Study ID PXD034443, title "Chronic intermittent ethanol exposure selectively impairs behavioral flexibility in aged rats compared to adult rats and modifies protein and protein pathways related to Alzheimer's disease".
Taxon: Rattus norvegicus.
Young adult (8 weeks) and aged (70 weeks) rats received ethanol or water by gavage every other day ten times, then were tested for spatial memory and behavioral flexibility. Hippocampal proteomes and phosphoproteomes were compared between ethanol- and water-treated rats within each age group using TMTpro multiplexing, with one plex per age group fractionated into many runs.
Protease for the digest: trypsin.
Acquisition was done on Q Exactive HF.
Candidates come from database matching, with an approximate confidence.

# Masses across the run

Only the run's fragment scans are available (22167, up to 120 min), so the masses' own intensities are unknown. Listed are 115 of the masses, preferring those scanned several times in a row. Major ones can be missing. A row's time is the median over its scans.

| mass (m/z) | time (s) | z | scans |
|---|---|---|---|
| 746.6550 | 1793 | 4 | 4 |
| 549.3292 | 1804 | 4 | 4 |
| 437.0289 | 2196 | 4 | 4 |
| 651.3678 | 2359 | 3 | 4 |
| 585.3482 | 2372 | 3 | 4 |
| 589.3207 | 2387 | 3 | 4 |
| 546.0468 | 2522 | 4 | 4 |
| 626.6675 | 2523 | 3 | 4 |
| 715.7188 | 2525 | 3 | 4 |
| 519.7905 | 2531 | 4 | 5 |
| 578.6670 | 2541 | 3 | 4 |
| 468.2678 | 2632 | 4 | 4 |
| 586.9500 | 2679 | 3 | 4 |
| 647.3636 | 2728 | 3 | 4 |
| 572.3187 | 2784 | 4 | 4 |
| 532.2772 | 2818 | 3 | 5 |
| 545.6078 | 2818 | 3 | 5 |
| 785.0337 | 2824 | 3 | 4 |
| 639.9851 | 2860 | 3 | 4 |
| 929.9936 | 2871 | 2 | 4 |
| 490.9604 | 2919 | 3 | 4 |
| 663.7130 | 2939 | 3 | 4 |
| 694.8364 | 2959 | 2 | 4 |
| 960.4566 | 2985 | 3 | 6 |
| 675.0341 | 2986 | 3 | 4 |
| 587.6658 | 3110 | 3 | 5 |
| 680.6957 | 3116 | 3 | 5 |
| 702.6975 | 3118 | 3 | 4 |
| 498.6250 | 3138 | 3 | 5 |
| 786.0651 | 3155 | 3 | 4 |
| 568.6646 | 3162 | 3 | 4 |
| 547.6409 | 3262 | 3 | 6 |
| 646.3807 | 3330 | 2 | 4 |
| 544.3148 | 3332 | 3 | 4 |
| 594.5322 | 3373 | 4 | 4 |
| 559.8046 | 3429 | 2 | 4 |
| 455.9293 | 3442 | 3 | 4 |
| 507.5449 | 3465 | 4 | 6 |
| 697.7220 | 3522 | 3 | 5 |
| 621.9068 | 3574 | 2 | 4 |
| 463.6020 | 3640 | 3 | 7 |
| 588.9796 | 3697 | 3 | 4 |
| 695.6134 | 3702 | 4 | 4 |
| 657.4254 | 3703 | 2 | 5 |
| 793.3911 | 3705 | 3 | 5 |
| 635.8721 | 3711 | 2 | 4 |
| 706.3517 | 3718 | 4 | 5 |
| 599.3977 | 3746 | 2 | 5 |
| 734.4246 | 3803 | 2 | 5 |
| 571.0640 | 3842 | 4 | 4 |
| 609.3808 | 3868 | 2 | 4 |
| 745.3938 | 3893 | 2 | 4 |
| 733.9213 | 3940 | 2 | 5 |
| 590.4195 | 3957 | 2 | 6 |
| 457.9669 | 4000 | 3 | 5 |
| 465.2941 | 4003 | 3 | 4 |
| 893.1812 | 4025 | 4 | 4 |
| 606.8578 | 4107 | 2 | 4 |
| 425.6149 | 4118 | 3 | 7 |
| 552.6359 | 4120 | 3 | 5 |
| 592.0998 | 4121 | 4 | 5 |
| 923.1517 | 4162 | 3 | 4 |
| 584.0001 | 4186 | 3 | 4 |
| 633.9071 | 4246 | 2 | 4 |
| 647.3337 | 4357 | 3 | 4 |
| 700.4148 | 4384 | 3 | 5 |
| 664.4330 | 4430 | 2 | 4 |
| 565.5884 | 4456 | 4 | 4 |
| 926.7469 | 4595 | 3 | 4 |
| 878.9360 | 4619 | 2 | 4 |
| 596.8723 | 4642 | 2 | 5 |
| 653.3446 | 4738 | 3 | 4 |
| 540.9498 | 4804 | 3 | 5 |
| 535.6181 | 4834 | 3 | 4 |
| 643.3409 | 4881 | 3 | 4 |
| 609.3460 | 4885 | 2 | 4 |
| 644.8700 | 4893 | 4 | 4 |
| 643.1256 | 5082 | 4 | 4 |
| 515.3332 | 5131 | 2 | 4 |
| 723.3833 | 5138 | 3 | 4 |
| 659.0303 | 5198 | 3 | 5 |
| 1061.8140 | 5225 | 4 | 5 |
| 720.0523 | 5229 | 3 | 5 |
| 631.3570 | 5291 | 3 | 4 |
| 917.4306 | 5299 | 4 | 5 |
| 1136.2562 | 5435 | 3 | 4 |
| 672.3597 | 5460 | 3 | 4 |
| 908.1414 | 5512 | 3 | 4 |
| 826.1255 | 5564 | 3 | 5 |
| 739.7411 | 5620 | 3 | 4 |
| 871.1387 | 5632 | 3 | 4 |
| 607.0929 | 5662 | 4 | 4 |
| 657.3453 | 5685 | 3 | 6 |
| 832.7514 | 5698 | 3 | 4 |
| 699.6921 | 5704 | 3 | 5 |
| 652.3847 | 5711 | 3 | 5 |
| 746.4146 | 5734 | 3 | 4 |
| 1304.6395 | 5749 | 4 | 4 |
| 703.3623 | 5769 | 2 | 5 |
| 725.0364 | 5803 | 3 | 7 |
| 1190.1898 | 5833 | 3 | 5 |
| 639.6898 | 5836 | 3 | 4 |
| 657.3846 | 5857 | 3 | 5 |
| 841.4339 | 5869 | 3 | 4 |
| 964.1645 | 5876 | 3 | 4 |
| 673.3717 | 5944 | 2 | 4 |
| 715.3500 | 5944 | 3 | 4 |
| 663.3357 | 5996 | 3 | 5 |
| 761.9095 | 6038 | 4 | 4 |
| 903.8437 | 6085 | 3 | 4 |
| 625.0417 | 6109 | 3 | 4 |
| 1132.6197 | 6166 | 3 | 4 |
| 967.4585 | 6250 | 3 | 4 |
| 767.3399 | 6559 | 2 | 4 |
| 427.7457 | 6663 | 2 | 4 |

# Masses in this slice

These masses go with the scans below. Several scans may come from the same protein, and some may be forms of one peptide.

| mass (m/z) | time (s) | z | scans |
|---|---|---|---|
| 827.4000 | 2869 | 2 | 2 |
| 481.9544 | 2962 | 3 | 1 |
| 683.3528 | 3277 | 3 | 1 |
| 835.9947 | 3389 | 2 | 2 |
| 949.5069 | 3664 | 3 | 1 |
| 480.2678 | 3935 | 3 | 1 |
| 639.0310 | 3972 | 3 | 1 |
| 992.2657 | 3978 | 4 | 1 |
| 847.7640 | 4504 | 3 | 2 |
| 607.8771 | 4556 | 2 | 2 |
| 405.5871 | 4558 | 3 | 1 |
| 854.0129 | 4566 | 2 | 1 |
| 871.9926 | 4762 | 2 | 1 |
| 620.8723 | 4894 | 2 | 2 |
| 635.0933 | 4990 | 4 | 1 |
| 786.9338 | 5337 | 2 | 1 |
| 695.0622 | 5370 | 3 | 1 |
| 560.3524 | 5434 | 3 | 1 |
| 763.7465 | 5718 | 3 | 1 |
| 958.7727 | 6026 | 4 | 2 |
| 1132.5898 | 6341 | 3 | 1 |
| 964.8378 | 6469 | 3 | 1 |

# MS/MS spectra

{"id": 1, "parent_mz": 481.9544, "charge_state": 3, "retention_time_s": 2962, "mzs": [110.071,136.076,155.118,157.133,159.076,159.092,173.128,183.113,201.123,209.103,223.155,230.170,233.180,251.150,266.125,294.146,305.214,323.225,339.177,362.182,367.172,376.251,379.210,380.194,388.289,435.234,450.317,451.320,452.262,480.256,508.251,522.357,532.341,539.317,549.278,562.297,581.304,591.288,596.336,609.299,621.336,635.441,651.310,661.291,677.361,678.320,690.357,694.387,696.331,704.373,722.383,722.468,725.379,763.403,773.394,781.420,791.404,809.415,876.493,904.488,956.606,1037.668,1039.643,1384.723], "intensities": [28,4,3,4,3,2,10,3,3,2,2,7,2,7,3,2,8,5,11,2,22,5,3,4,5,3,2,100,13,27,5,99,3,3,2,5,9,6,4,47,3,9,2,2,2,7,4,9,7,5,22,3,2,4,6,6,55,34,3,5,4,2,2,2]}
Hits:
1. TGAHLELSLAK(+304.21) [99%]
Fragment ions:
y1	451.320
y2	522.357
y3	635.441
y4	722.468
b2	159.076
b4	367.172
b5	480.256
b6	609.299
b7	722.383
b8	809.415
b6-H2O	591.288
b7-H2O	704.373
b8-H2O	791.404
b9-H2O	904.488
a4	339.177
a5	452.262
a6	581.304
a7	694.387
a8	781.420
int LS-CO	173.128
int LS-H2O	183.113
int LS	201.123
int AH	209.103
int HL-CO	223.155
int HL	251.150
int GAH	266.125
int HLE-H2O	362.182
int GAHL	379.210
int HLE	380.194
immonium H	110.071
tag ion	305.214

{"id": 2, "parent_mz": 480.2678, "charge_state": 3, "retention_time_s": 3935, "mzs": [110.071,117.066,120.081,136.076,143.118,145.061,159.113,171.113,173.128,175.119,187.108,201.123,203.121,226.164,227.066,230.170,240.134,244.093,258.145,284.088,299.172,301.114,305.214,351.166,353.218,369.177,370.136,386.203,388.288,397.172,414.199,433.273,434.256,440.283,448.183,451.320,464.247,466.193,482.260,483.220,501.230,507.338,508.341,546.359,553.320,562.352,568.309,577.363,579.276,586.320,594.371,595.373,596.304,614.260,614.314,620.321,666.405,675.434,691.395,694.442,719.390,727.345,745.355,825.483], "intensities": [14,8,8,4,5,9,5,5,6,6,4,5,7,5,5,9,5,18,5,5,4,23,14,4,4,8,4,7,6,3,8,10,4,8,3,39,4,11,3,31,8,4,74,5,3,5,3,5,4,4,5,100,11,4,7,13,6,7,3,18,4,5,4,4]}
Hits:
1. DQGLSIMVSGK(+304.21) [99%]
Fragment ions:
y1	451.320
y1²⁺	226.164
y2	508.341
y3	595.373
y4	694.442
y5	825.483
b2	244.093
b3	301.114
b4	414.199
b5	501.230
b6	614.314
b7	745.355
y3-H2O	577.363
b2-NH3	227.066
b3-NH3	284.088
b4-NH3	397.172
b5-H2O	483.220
b6-H2O	596.304
b7-H2O	727.345
a4	386.203
a6	586.320
int SG-CO	117.066
int GL-CO	143.118
int SG	145.061
int VS-CO	159.113
int GL	171.113
int LS-CO	173.128
int VS	187.108
int LS	201.123
int GLS-H2O	240.134
int GLS	258.145
int QGL	299.172
tag ion	305.214

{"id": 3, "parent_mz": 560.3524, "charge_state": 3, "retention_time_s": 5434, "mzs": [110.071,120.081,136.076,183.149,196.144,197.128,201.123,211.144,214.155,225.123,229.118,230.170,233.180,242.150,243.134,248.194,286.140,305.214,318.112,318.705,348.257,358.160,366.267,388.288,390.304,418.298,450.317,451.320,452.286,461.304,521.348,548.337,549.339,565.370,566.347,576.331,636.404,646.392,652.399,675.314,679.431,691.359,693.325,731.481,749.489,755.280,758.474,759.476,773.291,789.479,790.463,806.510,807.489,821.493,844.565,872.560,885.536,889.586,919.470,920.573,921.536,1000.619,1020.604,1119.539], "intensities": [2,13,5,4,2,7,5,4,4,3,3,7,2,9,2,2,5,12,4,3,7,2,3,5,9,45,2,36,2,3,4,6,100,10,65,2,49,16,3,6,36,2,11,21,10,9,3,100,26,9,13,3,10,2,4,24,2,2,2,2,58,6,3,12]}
Hits:
1. (+304.21)-IMPLLQIDK(+304.21) [99%]
Fragment ions:
y1	451.320
y2	566.347
y3	679.431
y4	807.489
y5	920.573
b1	418.298
b2	549.339
b3	646.392
b4	759.476
b5	872.560
b6	1000.619
y2-H2O	548.337
y4-H2O	789.479
y4-NH3	790.463
a1	390.304
a2	521.348
a4	731.481
a5	844.565
int PL-CO	183.149
int ID-CO	201.123
int PL	211.144
int LQ-CO	214.155
int ID	229.118
int LQ	242.150
int PLLQ	452.286
int PLLQI	565.370
tag ion	305.214

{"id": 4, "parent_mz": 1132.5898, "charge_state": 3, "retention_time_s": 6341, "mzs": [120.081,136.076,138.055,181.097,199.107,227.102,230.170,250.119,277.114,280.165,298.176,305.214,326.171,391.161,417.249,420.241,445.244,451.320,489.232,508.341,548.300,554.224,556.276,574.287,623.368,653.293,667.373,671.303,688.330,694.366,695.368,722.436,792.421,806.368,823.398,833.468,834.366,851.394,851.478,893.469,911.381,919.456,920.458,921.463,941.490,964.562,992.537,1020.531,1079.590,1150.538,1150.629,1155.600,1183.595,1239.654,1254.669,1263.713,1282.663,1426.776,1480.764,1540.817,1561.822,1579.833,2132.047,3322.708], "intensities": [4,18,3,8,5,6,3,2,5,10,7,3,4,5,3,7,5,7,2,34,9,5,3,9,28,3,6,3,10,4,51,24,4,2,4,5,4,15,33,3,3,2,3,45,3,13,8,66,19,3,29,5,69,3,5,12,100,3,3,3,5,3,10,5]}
Hits:
1. (+304.21)-DQFPEVYVPTVFENYIADIEVDGK(+304.21) [99%]
Fragment ions:
y1	451.320
y2	508.341
y3	623.368
y4	722.436
y5	851.478
y6	964.562
y7	1079.590
y8	1150.629
y9	1263.713
y10	1426.776
y11	1540.817
b1	420.241
b2	548.300
b3	695.368
b4	792.421
b5	921.463
b6	1020.531
b7	1183.595
b8	1282.663
b10	1480.764
b11	1579.833
y5-H2O	833.468
b11-H2O	1561.822
a3	667.373
a5	893.469
a6	992.537
a7	1155.600
a8	1254.669
int PT-H2O	181.097
int PT	199.107
int PE	227.102
int VPT-H2O	280.165
int VPT	298.176
int PEV	326.171
int FEN	391.161
int PTVF	445.244
int PEVY	489.232
int FENY	554.224
int PTVFE	574.287
int PTVFEN	688.330
immonium F	120.081
immonium Y	136.076
tag ion	305.214

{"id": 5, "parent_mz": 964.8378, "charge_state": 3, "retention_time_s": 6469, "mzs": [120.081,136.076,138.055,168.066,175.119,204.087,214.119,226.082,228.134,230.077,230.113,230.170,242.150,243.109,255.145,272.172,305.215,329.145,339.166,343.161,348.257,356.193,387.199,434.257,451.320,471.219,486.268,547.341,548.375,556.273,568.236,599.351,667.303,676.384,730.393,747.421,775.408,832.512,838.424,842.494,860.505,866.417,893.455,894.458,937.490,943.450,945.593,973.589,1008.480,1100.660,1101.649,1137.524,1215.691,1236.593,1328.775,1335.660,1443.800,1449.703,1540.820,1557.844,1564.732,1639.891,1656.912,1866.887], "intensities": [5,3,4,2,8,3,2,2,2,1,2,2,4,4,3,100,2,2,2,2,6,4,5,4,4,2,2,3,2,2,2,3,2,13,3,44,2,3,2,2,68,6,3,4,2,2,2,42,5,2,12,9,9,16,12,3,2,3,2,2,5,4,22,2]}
Hits:
1. (+304.21)-ELEALIQNLDNVVEDYMLVDPR [99%]
Fragment ions:
y1	175.119
y2	272.172
y3	387.199
y4	486.268
y5	599.351
y6	730.393
y7	893.455
y8	1008.480
y9	1137.524
y10	1236.593
y11	1335.660
y12	1449.703
y13	1564.732
b1	434.257
b2	547.341
b3	676.384
b4	747.421
b5	860.505
b6	973.589
b7	1101.649
b8	1215.691
b9	1328.775
b10	1443.800
b11	1557.844
b12	1656.912
y2-NH3	255.145
b5-H2O	842.494
b11-NH3	1540.820
b12-NH3	1639.891
a5	832.512
a6	945.593
int NV	214.119
int NL	228.134
int DN	230.077
int IQ	242.150
int QN	243.109
int DNV	329.145
int NLD	343.161
int IQN	356.193
int QNLD	471.219
immonium Y	136.076
tag ion	305.215

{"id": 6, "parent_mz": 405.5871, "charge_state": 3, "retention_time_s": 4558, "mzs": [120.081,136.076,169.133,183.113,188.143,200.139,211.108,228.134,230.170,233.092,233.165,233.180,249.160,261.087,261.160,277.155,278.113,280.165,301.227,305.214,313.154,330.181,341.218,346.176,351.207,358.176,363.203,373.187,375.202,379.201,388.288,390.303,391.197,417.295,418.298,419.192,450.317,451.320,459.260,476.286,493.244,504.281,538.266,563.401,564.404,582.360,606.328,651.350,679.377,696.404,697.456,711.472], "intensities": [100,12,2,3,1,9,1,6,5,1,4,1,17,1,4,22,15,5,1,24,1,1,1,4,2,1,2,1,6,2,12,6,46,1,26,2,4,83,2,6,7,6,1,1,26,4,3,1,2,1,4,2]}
Hits:
1. LYNLFLK(+304.21) [95%]
Fragment ions:
y1	451.320
y2	564.404
y3	711.472
b2	277.155
b3	391.197
b4	504.281
b5	651.350
b3-H2O	373.187
a2	249.160
a3	363.203
a4	476.286
int NL-CO	200.139
int NL	228.134
int LF-CO	233.165
int LF	261.160
int YN	278.113
int NLF	375.202
int YNLF	538.266
immonium F	120.081
immonium Y	136.076
tag ion	305.214

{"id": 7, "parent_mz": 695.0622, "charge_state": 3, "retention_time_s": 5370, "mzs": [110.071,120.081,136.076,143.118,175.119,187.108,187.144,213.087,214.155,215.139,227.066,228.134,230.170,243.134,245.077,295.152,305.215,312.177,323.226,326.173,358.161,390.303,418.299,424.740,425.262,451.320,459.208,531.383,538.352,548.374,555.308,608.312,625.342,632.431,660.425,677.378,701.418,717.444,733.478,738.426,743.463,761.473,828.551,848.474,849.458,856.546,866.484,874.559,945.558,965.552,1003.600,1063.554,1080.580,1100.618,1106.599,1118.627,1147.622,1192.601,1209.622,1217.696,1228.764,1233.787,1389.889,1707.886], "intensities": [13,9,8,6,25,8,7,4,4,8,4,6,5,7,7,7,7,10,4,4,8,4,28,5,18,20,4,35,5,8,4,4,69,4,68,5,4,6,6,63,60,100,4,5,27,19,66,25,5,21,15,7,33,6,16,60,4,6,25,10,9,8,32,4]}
Hits:
1. (+304.21)-LLETLEDVQIAELHR [99%]
Fragment ions:
y1	175.119
y2	312.177
y3	425.262
y5	625.342
y6	738.426
y7	866.484
y8	965.552
y9	1080.580
y10	1209.622
b1	418.299
b2	531.383
b3	660.425
b4	761.473
b5	874.559
b6	1003.600
b7	1118.627
b8	1217.696
y2-NH3	295.152
y5-NH3	608.312
y7-H2O	848.474
y7-NH3	849.458
y7-H2O²⁺	424.740
y9-NH3	1063.554
y10-NH3	1192.601
b4-H2O	743.463
b5-H2O	856.546
b7-H2O	1100.618
a1	390.303
a3	632.431
a4	733.478
int TL-CO	187.144
int TL	215.139
int ED-H2O	227.066
int VQ	228.134
int LE	243.134
int ED	245.077
int LED	358.161
int TLED	459.208
immonium H	110.071
tag ion	305.215

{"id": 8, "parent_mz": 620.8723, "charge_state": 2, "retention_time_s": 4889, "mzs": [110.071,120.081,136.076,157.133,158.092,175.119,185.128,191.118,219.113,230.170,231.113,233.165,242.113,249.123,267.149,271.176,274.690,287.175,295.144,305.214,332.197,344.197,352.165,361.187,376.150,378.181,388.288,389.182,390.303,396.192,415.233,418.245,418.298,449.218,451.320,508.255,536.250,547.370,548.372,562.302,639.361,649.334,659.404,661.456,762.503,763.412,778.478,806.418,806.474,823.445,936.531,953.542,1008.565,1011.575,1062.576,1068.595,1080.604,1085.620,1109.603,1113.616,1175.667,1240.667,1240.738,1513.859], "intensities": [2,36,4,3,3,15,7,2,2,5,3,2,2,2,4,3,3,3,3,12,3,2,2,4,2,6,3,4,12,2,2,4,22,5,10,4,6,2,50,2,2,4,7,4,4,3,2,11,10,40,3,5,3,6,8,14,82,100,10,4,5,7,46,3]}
Hits:
1. (+304.21)-IPSGFFLR [99%]
Fragment ions:
y1	175.119
y5	639.361
y7	823.445
b1	418.298
b4	659.404
b5	806.474
b6	953.542
y1-NH3	158.092
y2-NH3	271.176
y3-NH3	418.245
y7-NH3	806.418
a1	390.303
a5	778.478
precursor	1240.738
int PSG	242.113
int GFF	352.165
int PSGF	389.182
int PSGFF	536.250
int PSGFFL	649.334
immonium F	120.081
tag ion	305.214

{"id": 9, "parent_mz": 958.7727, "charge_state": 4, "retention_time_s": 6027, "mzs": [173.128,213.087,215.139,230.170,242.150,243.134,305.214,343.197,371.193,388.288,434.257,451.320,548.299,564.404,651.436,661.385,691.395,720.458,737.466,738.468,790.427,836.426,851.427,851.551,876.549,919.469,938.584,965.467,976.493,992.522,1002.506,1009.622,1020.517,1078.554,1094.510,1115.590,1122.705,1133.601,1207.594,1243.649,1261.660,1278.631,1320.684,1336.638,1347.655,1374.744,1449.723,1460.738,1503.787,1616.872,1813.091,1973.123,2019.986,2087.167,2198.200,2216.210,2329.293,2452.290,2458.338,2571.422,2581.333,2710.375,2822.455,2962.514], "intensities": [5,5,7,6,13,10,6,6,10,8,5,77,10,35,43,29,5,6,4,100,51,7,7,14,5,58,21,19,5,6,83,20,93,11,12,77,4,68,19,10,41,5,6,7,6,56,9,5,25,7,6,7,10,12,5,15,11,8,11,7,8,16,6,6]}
Hits:
1. (+304.21)-ENLEETLQLEIENC(+57.02)K(+304.21)EEIASISSLK(+304.21) [99%]
Fragment ions:
y1	451.320
y2	564.404
y3	651.436
y4	738.468
y5	851.551
y6	938.584
y7	1009.622
y8	1122.705
y11	1813.091
y12	1973.123
y13	2087.167
y14	2216.210
y15	2329.293
y16	2458.338
y17	2571.422
b1	434.257
b2	548.299
b3	661.385
b4	790.427
b5	919.469
b6	1020.517
b7	1133.601
b8	1261.660
b9	1374.744
b10	1503.787
b11	1616.872
b14	2019.986
b15	2452.290
b16	2581.333
b17	2710.375
y4-H2O	720.458
y14-H2O	2198.200
b6-H2O	1002.506
b7-H2O	1115.590
b8-H2O	1243.649
a6	992.522
int TL	215.139
int LQ	242.150
int LE	243.134
int TLQ	343.197
int QLE	371.193
int K(+304.21)EE	691.395
int ENC(+57.02)K(+304.21)	836.426
int C(+57.02)K(+304.21)EE	851.427
tag ion	305.214

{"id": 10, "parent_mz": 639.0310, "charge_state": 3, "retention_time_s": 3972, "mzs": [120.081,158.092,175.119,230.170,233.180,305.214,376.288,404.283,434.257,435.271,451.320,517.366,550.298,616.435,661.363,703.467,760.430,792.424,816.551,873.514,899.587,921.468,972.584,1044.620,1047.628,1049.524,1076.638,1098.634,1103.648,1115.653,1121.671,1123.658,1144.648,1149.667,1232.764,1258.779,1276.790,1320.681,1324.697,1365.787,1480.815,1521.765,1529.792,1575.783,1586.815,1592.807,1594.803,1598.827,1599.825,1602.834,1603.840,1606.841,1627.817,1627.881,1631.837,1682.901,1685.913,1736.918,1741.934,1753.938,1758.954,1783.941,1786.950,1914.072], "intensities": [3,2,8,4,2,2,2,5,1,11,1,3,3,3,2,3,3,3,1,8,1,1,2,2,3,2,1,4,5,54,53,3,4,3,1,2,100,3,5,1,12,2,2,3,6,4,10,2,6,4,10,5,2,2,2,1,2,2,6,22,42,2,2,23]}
Hits:
1. (+304.21)-EK(+304.21)QELEDFLR [90%]
Fragment ions:
y1	175.119
y3	435.271
y4	550.298
y6	792.424
y7	921.468
y8	1049.524
b1	434.257
b4	1123.658
b6	1365.787
b7	1480.815
b8	1627.881
y1-NH3	158.092
immonium F	120.081
tag ion	305.214

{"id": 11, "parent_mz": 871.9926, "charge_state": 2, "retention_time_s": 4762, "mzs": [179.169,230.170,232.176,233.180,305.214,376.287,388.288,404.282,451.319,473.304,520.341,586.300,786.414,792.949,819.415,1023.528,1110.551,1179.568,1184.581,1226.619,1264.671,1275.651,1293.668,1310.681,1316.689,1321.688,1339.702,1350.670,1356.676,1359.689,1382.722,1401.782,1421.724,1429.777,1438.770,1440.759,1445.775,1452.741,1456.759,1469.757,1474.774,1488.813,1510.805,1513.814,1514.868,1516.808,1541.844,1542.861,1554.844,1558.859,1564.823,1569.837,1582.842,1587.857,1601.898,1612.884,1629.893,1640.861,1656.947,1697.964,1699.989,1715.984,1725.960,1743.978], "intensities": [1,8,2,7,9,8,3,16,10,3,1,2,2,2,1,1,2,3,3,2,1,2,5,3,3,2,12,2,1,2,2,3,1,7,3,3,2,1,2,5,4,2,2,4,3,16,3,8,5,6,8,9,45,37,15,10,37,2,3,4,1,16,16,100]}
Hits: not identified

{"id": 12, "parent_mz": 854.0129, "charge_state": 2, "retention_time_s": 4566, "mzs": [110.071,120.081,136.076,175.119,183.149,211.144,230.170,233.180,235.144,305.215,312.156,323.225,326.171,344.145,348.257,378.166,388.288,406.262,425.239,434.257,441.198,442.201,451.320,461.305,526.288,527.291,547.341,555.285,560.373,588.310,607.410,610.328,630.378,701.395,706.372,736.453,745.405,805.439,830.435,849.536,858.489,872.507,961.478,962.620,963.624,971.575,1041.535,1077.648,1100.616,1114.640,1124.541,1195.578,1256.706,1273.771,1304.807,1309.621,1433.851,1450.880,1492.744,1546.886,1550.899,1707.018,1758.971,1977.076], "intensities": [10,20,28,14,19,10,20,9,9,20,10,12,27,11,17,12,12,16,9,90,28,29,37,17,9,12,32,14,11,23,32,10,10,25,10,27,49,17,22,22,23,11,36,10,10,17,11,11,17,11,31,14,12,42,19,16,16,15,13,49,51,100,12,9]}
Hits:
1. (+304.21)-EPVDIIEGVK(+304.21) [99%]
Fragment ions:
y1	451.320
y3	607.410
y4	736.453
y5	849.536
y6	962.620
y7	1077.648
y9	1273.771
b1	434.257
b3	630.378
b4	745.405
b5	858.489
b6	971.575
b7	1100.616
b9	1256.706
a1	406.262
precursor	1707.018
int PVD	312.156
int PVDI	425.239
tag ion	305.215
y6 iso1	963.624

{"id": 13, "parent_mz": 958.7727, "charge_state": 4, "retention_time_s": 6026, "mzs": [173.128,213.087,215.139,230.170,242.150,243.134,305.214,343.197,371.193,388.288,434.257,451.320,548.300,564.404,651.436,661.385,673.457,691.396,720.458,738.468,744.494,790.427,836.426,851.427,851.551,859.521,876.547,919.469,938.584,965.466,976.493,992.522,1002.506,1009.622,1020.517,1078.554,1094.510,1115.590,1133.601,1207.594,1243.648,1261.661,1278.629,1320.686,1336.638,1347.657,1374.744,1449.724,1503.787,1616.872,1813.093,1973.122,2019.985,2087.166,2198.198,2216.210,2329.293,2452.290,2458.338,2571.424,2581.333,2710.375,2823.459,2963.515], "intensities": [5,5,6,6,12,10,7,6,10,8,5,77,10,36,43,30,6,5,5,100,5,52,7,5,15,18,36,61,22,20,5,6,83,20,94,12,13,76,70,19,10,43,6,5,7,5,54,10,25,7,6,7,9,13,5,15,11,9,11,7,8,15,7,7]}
The same precursor as scan 9 and at about the same time. Shared peaks include scan 9's y7, y11, y12, y13, y14, y15, y16 and y17.
Hits:
1. (+304.21)-ENLEETLQLEIENC(+57.02)K(+304.21)EEIASISSLK(+304.21) [99%]
Fragment ions:
y1	451.320
y2	564.404
y3	651.436
y4	738.468
y5	851.551
y6	938.584
y7	1009.622
y11	1813.093
y12	1973.122
y13	2087.166
y14	2216.210
y15	2329.293
y16	2458.338
y17	2571.424
b1	434.257
b2	548.300
b3	661.385
b4	790.427
b5	919.469
b6	1020.517
b7	1133.601
b8	1261.661
b9	1374.744
b10	1503.787
b11	1616.872
b14	2019.985
b15	2452.290
b16	2581.333
b17	2710.375
b18	2823.459
y4-H2O	720.458
y14-H2O	2198.198
b6-H2O	1002.506
b7-H2O	1115.590
b8-H2O	1243.648
b20-H2O	2963.515
a6	992.522
int TL	215.139
int LQ	242.150
int LE	243.134
int TLQ	343.197
int QLE	371.193
int K(+304.21)EE	691.396
int ENC(+57.02)K(+304.21)	836.426
int C(+57.02)K(+304.21)EE	851.427
tag ion	305.214

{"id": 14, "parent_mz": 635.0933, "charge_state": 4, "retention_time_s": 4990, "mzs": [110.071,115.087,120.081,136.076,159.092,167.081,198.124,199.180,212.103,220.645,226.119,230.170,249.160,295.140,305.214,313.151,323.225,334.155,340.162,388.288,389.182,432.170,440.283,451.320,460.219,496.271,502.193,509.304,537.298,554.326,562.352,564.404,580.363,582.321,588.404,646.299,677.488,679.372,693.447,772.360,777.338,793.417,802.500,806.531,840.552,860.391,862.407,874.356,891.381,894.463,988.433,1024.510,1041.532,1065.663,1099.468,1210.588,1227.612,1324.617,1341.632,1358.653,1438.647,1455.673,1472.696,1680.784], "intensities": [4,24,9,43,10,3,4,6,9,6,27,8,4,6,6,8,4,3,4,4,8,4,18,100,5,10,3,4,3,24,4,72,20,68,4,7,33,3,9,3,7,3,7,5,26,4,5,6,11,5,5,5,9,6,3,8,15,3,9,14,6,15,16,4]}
Hits:
1. (+304.21)-NYPNTFWMNPQYLIK(+304.21) [99%]
Fragment ions:
y1	451.320
y2	564.404
y3	677.488
y4	840.552
y6	1065.663
b2	582.321
b3	679.372
b4	793.417
b5	894.463
b6	1041.532
b7	1227.612
b8	1358.653
b9	1472.696
b6-NH3	1024.510
b7-NH3	1210.588
b8-NH3	1341.632
b9-NH3	1455.673
b11-NH3	1680.784
a2	554.326
int PQ-CO	198.124
int PN	212.103
int PQ	226.119
int PNT-H2O	295.140
int PNT	313.151
int FW	334.155
int NPQ	340.162
int PQY	389.182
int WMN	432.170
int PNTF	460.219
int PNTFW	646.299
int PNTFWM	777.338
immonium F	120.081
immonium Y	136.076
immonium W	159.092
tag ion	305.214

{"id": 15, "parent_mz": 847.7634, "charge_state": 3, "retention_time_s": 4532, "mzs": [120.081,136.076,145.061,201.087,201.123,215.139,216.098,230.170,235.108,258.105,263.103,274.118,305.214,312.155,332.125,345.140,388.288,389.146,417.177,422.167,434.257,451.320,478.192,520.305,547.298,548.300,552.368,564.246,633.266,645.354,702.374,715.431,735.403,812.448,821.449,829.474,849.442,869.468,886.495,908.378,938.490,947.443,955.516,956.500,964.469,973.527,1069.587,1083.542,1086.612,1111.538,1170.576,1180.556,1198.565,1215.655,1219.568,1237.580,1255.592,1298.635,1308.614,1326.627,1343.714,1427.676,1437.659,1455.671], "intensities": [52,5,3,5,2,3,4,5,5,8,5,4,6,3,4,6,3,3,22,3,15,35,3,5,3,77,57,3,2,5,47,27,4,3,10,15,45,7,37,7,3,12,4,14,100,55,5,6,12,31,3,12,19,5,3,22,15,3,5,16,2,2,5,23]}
Hits:
1. (+304.21)-ENPGFDFSGAEISGNYTK(+304.21) [99%]
Fragment ions:
y1	451.320
y2	552.368
y3	715.431
y4	829.474
y5	886.495
y6	973.527
y7	1086.612
y8	1215.655
y10	1343.714
b1	434.257
b2	548.300
b3	645.354
b4	702.374
b5	849.442
b6	964.469
b7	1111.538
b8	1198.565
b9	1255.592
b10	1326.627
b11	1455.671
y4-NH3	812.448
y5-NH3	869.468
y6-H2O	955.516
y6-NH3	956.500
y7-NH3	1069.587
b6-NH3	947.443
b8-H2O	1180.556
b9-H2O	1237.580
b10-H2O	1308.614
b11-H2O	1437.659
a2	520.305
a5	821.449
a7	1083.542
a8	1170.576
a10	1298.635
a11	1427.676
int SG	145.061
int AE	201.087
int IS	201.123
int SGA	216.098
int FS	235.108
int FD	263.103
int SGAE	345.140
int PGFD	417.177
int SGNY	422.167
int PGFDF	564.246
immonium F	120.081
immonium Y	136.076
tag ion	305.214

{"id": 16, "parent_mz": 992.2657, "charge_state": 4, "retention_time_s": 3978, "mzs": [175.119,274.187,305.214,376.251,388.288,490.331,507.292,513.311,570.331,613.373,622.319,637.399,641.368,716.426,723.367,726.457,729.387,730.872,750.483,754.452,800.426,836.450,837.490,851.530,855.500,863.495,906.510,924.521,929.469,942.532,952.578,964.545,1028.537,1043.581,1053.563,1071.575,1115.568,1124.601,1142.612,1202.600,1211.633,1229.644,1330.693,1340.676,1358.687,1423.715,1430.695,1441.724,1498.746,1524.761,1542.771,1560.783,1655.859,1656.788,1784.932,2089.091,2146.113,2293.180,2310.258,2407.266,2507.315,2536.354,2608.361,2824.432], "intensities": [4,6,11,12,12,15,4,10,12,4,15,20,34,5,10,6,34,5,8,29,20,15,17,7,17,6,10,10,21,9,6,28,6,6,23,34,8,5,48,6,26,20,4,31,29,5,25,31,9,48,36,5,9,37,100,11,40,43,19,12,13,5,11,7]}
Hits:
1. (+304.21)-AHGALTSEASETTLFGK(+304.21)PEPMSSVEAPSAAEVR [99%]
Fragment ions:
y1	175.119
y2	274.187
y7	729.387
y8	800.426
y9	929.469
y10	1028.537
y11	1115.568
y12	1202.600
y14	1430.695
y16	1656.788
y17	2089.091
y18	2146.113
y19	2293.180
y21	2507.315
y21³⁺	836.450
y22	2608.361
y24	2824.432
b1	376.251
b2	513.311
b3	570.331
b4	641.368
b5	754.452
b6	855.500
b7	942.532
b8	1071.575
b9	1142.612
b10	1229.644
b11	1358.687
b13	1560.783
b17	2310.258
b19	2536.354
b6-H2O	837.490
b7-H2O	924.521
b8-H2O	1053.563
b9-H2O	1124.601
b10-H2O	1211.633
b11-H2O	1340.676
b12-H2O	1441.724
b13-H2O	1542.771
b14-H2O	1655.859
a4	613.373
a5	726.457
a8	1043.581
a11	1330.693
int GK(+304.21)	490.331
int FGK(+304.21)	637.399
int GK(+304.21)PE	716.426
int LFGK(+304.21)	750.483
tag ion	305.214

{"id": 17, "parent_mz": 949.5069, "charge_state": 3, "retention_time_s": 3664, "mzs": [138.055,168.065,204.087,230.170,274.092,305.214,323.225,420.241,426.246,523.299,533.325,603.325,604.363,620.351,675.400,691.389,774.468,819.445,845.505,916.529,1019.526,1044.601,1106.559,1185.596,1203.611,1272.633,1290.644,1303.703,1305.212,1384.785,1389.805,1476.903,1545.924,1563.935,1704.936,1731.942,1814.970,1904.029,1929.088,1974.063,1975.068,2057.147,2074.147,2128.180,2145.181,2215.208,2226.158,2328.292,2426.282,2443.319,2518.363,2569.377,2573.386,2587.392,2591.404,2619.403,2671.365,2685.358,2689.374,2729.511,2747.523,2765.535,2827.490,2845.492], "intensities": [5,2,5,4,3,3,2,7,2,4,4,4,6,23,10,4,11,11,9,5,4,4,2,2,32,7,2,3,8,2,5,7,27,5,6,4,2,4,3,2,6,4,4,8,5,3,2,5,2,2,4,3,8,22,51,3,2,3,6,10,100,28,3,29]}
Hits:
1. (+304.21)-DLAAVAAQK(+304.21)S(+79.97)PSAEGAAPPPGPR [99%]
Fragment ions:
y4	426.246
y5	523.299
y6	620.351
y7	691.389
y9	819.445
y11	1019.526
y12	1106.559
y13	1203.611
b1	420.241
b2	533.325
b3	604.363
b4	675.400
b5	774.468
b6	845.505
b8	1044.601
b9	1476.903
y6-NH3	603.325
y13-H2O	1185.596
y14-H3PO4	1272.633
y15-H3PO4	1704.936
y17-H3PO4	1904.029
y18-H3PO4	1975.068
y19-H3PO4	2074.147
y20-H3PO4	2145.181
b10-H3PO4	1545.924
tag ion	305.214

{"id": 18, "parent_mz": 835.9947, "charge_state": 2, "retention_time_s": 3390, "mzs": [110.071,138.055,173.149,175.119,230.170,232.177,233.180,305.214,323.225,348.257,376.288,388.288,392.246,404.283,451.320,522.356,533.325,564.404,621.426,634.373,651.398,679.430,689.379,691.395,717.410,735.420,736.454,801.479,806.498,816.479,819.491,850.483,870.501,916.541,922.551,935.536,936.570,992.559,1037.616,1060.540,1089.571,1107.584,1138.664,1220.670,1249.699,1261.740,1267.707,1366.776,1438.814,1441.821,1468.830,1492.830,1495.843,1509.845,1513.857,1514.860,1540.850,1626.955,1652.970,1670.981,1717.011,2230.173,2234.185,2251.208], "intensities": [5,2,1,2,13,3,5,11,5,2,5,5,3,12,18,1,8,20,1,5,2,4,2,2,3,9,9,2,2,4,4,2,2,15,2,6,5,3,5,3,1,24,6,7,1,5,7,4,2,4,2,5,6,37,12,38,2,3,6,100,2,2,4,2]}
Hits:
1. (+304.21)-VETTVTGN(+0.98)IK(+304.21) [99%]
Fragment ions:
y1	451.320
y2	564.404
y3	679.430
y4	736.454
y6	936.570
y7	1037.616
y8	1138.664
y9	1267.707
b1	404.283
b2	533.325
b3	634.373
b4	735.420
b6	935.536
b7	992.559
b8	1107.584
b9	1220.670
y5-H2O	819.491
y9-H2O	1249.699
b4-H2O	717.410
b5-H2O	816.479
b8-H2O	1089.571
a1	376.288
precursor	1670.981
tag ion	305.214

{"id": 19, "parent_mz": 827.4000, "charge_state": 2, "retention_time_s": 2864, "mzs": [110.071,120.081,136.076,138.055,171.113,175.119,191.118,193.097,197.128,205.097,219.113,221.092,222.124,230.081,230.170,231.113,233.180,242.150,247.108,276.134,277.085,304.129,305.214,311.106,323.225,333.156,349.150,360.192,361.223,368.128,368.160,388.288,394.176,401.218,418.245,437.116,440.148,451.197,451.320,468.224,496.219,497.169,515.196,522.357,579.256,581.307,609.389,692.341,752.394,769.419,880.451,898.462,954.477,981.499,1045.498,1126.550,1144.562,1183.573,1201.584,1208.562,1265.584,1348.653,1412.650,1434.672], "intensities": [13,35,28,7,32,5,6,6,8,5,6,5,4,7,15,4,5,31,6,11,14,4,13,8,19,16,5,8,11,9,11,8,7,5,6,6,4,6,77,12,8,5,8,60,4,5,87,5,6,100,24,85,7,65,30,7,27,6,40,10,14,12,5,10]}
Hits:
1. IGAFGYM(+15.99)EC(+57.02)SAK(+304.21) [99%]
Fragment ions:
y1	451.320
y2	522.357
y3	609.389
y4	769.419
y5	898.462
y6	1045.498
y7	1208.562
y8	1265.584
y9	1412.650
b2	171.113
b3	242.150
y4-NH3	752.394
y5-H2O	880.451
y6-CH4SO	981.499
y7-CH4SO	1144.562
y8-CH4SO	1201.584
y9-CH4SO	1348.653
b7-CH4SO	692.341
int AF-CO	191.118
int GY-CO	193.097
int FG	205.097
int AF	219.113
int GY	221.092
int GAF	276.134
int M(+15.99)E	277.085
int YM(+15.99)	311.106
int GAFG	333.156
int GYM(+15.99)	368.128
int FGY	368.160
int M(+15.99)EC(+57.02)	437.116
int YM(+15.99)E	440.148
int GYM(+15.99)E	497.169
int FGYM(+15.99)	515.196
immonium F	120.081
immonium Y	136.076
tag ion	305.214

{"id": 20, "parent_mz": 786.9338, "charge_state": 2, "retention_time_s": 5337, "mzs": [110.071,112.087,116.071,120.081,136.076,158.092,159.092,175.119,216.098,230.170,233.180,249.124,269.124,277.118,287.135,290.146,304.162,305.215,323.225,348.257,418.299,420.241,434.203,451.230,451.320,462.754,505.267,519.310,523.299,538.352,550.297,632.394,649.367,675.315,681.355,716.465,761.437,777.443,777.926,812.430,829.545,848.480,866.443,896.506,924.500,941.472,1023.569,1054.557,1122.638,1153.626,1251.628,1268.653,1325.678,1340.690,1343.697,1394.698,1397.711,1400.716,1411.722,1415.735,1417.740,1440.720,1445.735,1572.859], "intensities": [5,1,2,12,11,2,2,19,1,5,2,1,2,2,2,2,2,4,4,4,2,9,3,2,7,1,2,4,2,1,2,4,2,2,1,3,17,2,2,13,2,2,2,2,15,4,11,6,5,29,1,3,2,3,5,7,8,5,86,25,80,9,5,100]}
Hits:
1. (+304.21)-DVLEYVVFER [99%]
Fragment ions:
y1	175.119
y2	304.162
y3	451.230
y4	550.297
y5	649.367
y6	812.430
y7	941.472
y8	1054.557
y9	1153.626
b1	420.241
b2	519.310
b3	632.394
b4	761.437
b5	924.500
b6	1023.569
b7	1122.638
y1-NH3	158.092
y2-NH3	287.135
y3-NH3	434.203
a5	896.506
precursor-H2O²⁺	777.926
precursor	1572.859
int VLEY	505.267
immonium R-NH3	112.087
immonium F	120.081
immonium Y	136.076
tag ion	305.215

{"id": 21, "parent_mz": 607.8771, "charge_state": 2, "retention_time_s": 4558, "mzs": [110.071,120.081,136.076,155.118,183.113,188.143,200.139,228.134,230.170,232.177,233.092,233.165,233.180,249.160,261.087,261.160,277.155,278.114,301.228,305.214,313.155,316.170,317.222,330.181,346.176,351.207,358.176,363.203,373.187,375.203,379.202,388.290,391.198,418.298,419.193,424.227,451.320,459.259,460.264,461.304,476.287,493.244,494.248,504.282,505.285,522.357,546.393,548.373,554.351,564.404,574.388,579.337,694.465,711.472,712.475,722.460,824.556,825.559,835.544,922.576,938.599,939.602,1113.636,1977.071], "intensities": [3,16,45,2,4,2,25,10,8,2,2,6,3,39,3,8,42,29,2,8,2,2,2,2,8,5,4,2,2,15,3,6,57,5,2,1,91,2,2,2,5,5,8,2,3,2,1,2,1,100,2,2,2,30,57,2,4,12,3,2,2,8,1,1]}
Same neutral mass as scan 6, at another charge and at about the same time. Shared peaks include scan 6's b2, b3, b4, y1, y2 and y3.
Hits:
1. LYNLFLK(+304.21) [98%]
Fragment ions:
y1	451.320
y2	564.404
y3	711.472
y4	824.556
y5	938.599
b2	277.155
b3	391.198
b4	504.282
y2-H2O	546.393
b3-H2O	373.187
a2	249.160
a3	363.203
a4	476.287
int NL-CO	200.139
int NL	228.134
int LF-CO	233.165
int LF	261.160
int YN	278.114
int NLF	375.203
immonium F	120.081
immonium Y	136.076
tag ion	305.214

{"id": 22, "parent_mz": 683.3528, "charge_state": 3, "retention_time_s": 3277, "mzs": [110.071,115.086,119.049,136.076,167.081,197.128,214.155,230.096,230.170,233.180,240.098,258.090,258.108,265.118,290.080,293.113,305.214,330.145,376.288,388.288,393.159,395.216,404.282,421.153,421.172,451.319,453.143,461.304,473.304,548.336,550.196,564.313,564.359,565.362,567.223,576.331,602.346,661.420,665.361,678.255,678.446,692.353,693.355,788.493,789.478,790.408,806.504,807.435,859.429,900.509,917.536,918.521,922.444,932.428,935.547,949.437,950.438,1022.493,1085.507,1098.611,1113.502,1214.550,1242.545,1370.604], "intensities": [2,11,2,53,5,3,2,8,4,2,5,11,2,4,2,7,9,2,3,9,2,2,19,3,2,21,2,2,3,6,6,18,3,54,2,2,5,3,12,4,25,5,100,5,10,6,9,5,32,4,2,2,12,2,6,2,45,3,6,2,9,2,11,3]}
Hits:
1. (+304.21)-VC(+57.02)EPC(+57.02)YEQLNK(+304.21) [99%]
Fragment ions:
y1	451.319
y2	565.362
y3	678.446
y4	806.504
y5	935.547
y6	1098.611
b1	404.282
b2	564.313
b3	693.355
b4	790.408
b5	950.438
b6	1113.502
b7	1242.545
b8	1370.604
y2-NH3	548.336
y3-NH3	661.420
y4-H2O	788.493
y4-NH3	789.478
y5-H2O	917.536
y5-NH3	918.521
b5-H2O	932.428
a1	376.288
a3	665.361
a5	922.444
a6	1085.507
a7	1214.550
int PC(+57.02)-CO	230.096
int EQ-H2O	240.098
int PC(+57.02)	258.090
int EQ	258.108
int YE-CO	265.118
int C(+57.02)E	290.080
int YE	293.113
int PC(+57.02)Y	421.153
int YEQ	421.172
int C(+57.02)YE	453.143
int EPC(+57.02)Y	550.196
int PC(+57.02)YEQ	678.255
immonium Y	136.076
tag ion	305.214

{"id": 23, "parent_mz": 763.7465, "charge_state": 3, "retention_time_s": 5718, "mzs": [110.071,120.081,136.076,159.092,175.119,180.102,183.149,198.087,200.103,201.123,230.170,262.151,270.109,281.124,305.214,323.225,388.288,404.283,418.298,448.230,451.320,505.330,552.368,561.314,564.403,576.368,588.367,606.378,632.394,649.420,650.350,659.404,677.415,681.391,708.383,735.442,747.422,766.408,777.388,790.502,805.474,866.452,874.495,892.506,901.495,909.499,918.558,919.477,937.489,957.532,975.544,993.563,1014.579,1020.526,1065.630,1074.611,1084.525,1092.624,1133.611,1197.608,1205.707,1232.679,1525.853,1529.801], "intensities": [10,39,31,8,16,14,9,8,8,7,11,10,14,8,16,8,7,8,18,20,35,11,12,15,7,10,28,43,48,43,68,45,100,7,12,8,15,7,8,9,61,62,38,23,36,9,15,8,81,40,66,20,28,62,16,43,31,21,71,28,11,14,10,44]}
Hits:
1. (+304.21)-LSTAQSTVLM(+15.99)ATGFIWSR [99%]
Fragment ions:
y1	175.119
y2	262.151
y3	448.230
y4	561.314
y5	708.383
y7	866.452
y8	937.489
y9	1084.525
y10	1197.608
b1	418.298
b2	505.330
b3	606.378
b4	677.415
b5	805.474
b6	892.506
b7	993.563
b8	1092.624
b9	1205.707
y8-H2O	919.477
y9-CH4SO	1020.526
y10-CH4SO	1133.611
y11-CH4SO	1232.679
b3-H2O	588.367
b4-H2O	659.404
b6-H2O	874.495
b7-H2O	975.544
b8-H2O	1074.611
a4	649.420
int AQ	200.103
int TV	201.123
immonium F	120.081
immonium W	159.092
tag ion	305.214

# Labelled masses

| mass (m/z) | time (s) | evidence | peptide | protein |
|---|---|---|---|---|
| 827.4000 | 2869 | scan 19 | IGAFGYM(+15.99)EC(+57.02)SAK(+304.21) | Rhoa |
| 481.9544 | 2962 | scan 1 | TGAHLELSLAK(+304.21) | Hdlbp |
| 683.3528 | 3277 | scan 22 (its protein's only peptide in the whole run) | (+304.21)-VC(+57.02)EPC(+57.02)YEQLNK(+304.21) | Hgs (rests on one peptide) |
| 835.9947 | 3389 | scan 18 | (+304.21)-VETTVTGN(+0.98)IK(+304.21) | Gprin1 |
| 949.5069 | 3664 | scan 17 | (+304.21)-DLAAVAAQK(+304.21)S(+79.97)PSAEGAAPPPGPR | Gprin1 |
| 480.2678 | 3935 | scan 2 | DQGLSIMVSGK(+304.21) | Hdlbp |
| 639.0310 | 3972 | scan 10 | (+304.21)-EK(+304.21)QELEDFLR | Rabep1 |
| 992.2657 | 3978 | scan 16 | (+304.21)-AHGALTSEASETTLFGK(+304.21)PEPMSSVEAPSAAEVR | Gprin1 |
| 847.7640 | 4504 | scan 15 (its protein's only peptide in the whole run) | (+304.21)-ENPGFDFSGAEISGNYTK(+304.21) | Nudcd2 (rests on one peptide) |
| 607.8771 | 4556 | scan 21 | LYNLFLK(+304.21) | Sucla2 |
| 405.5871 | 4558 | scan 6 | LYNLFLK(+304.21) | Sucla2 |
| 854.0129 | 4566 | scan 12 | (+304.21)-EPVDIIEGVK(+304.21) | Sucla2 |
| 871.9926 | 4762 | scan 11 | unlabelled | - |
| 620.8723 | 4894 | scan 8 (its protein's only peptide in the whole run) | (+304.21)-IPSGFFLR | Inpp5k (rests on one peptide) |
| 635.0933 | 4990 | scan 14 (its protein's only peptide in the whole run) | (+304.21)-NYPNTFWMNPQYLIK(+304.21) | Capn2 (rests on one peptide) |
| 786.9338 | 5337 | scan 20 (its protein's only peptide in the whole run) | (+304.21)-DVLEYVVFER | Mrpl45 (rests on one peptide) |
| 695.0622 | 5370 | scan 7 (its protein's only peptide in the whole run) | (+304.21)-LLETLEDVQIAELHR | Pdgfrb (rests on one peptide) |
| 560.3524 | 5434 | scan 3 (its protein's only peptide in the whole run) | (+304.21)-IMPLLQIDK(+304.21) | Trpv2 (rests on one peptide) |
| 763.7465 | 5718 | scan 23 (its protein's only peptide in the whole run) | (+304.21)-LSTAQSTVLM(+15.99)ATGFIWSR | Mpc2 (rests on one peptide) |
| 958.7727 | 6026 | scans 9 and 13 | (+304.21)-ENLEETLQLEIENC(+57.02)K(+304.21)EEIASISSLK(+304.21) | Rabep1 |
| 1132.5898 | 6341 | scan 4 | (+304.21)-DQFPEVYVPTVFENYIADIEVDGK(+304.21) | a variant or close relative of Rhoa |
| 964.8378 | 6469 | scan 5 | (+304.21)-ELEALIQNLDNVVEDYMLVDPR | Hdlbp |

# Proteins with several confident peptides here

- Scans 1, 2 and 5: 3 peptides of Vigilin (Hdlbp, Q9Z1A6). These scans cover residues 111-132 and 789-810 of its 1268 residues.
- Scans 4 and 19: 2 peptides of Transforming protein RhoA (Rhoa, P61589) or of its close relatives.
- Scans 6, 12 and 21: 2 peptides of Succinate--CoA ligase [ADP-forming] subunit beta, mitochondrial (Sucla2, A0A8I6A1U8). These scans cover residues 208-217 and 245-251 of its 451 residues.
- Scans 9, 10 and 13: 2 peptides of Rab GTPase-binding effector protein 1 (Rabep1, O35550). These scans cover residues 577-586 and 721-745 of its 862 residues.
- Scans 16, 17 and 18: 3 peptides of G protein-regulated inducer of neurite outgrowth 1 (Gprin1, A0A8I6AJM0). These scans cover residues 60-92, 391-400 and 666-688 of its 914 residues.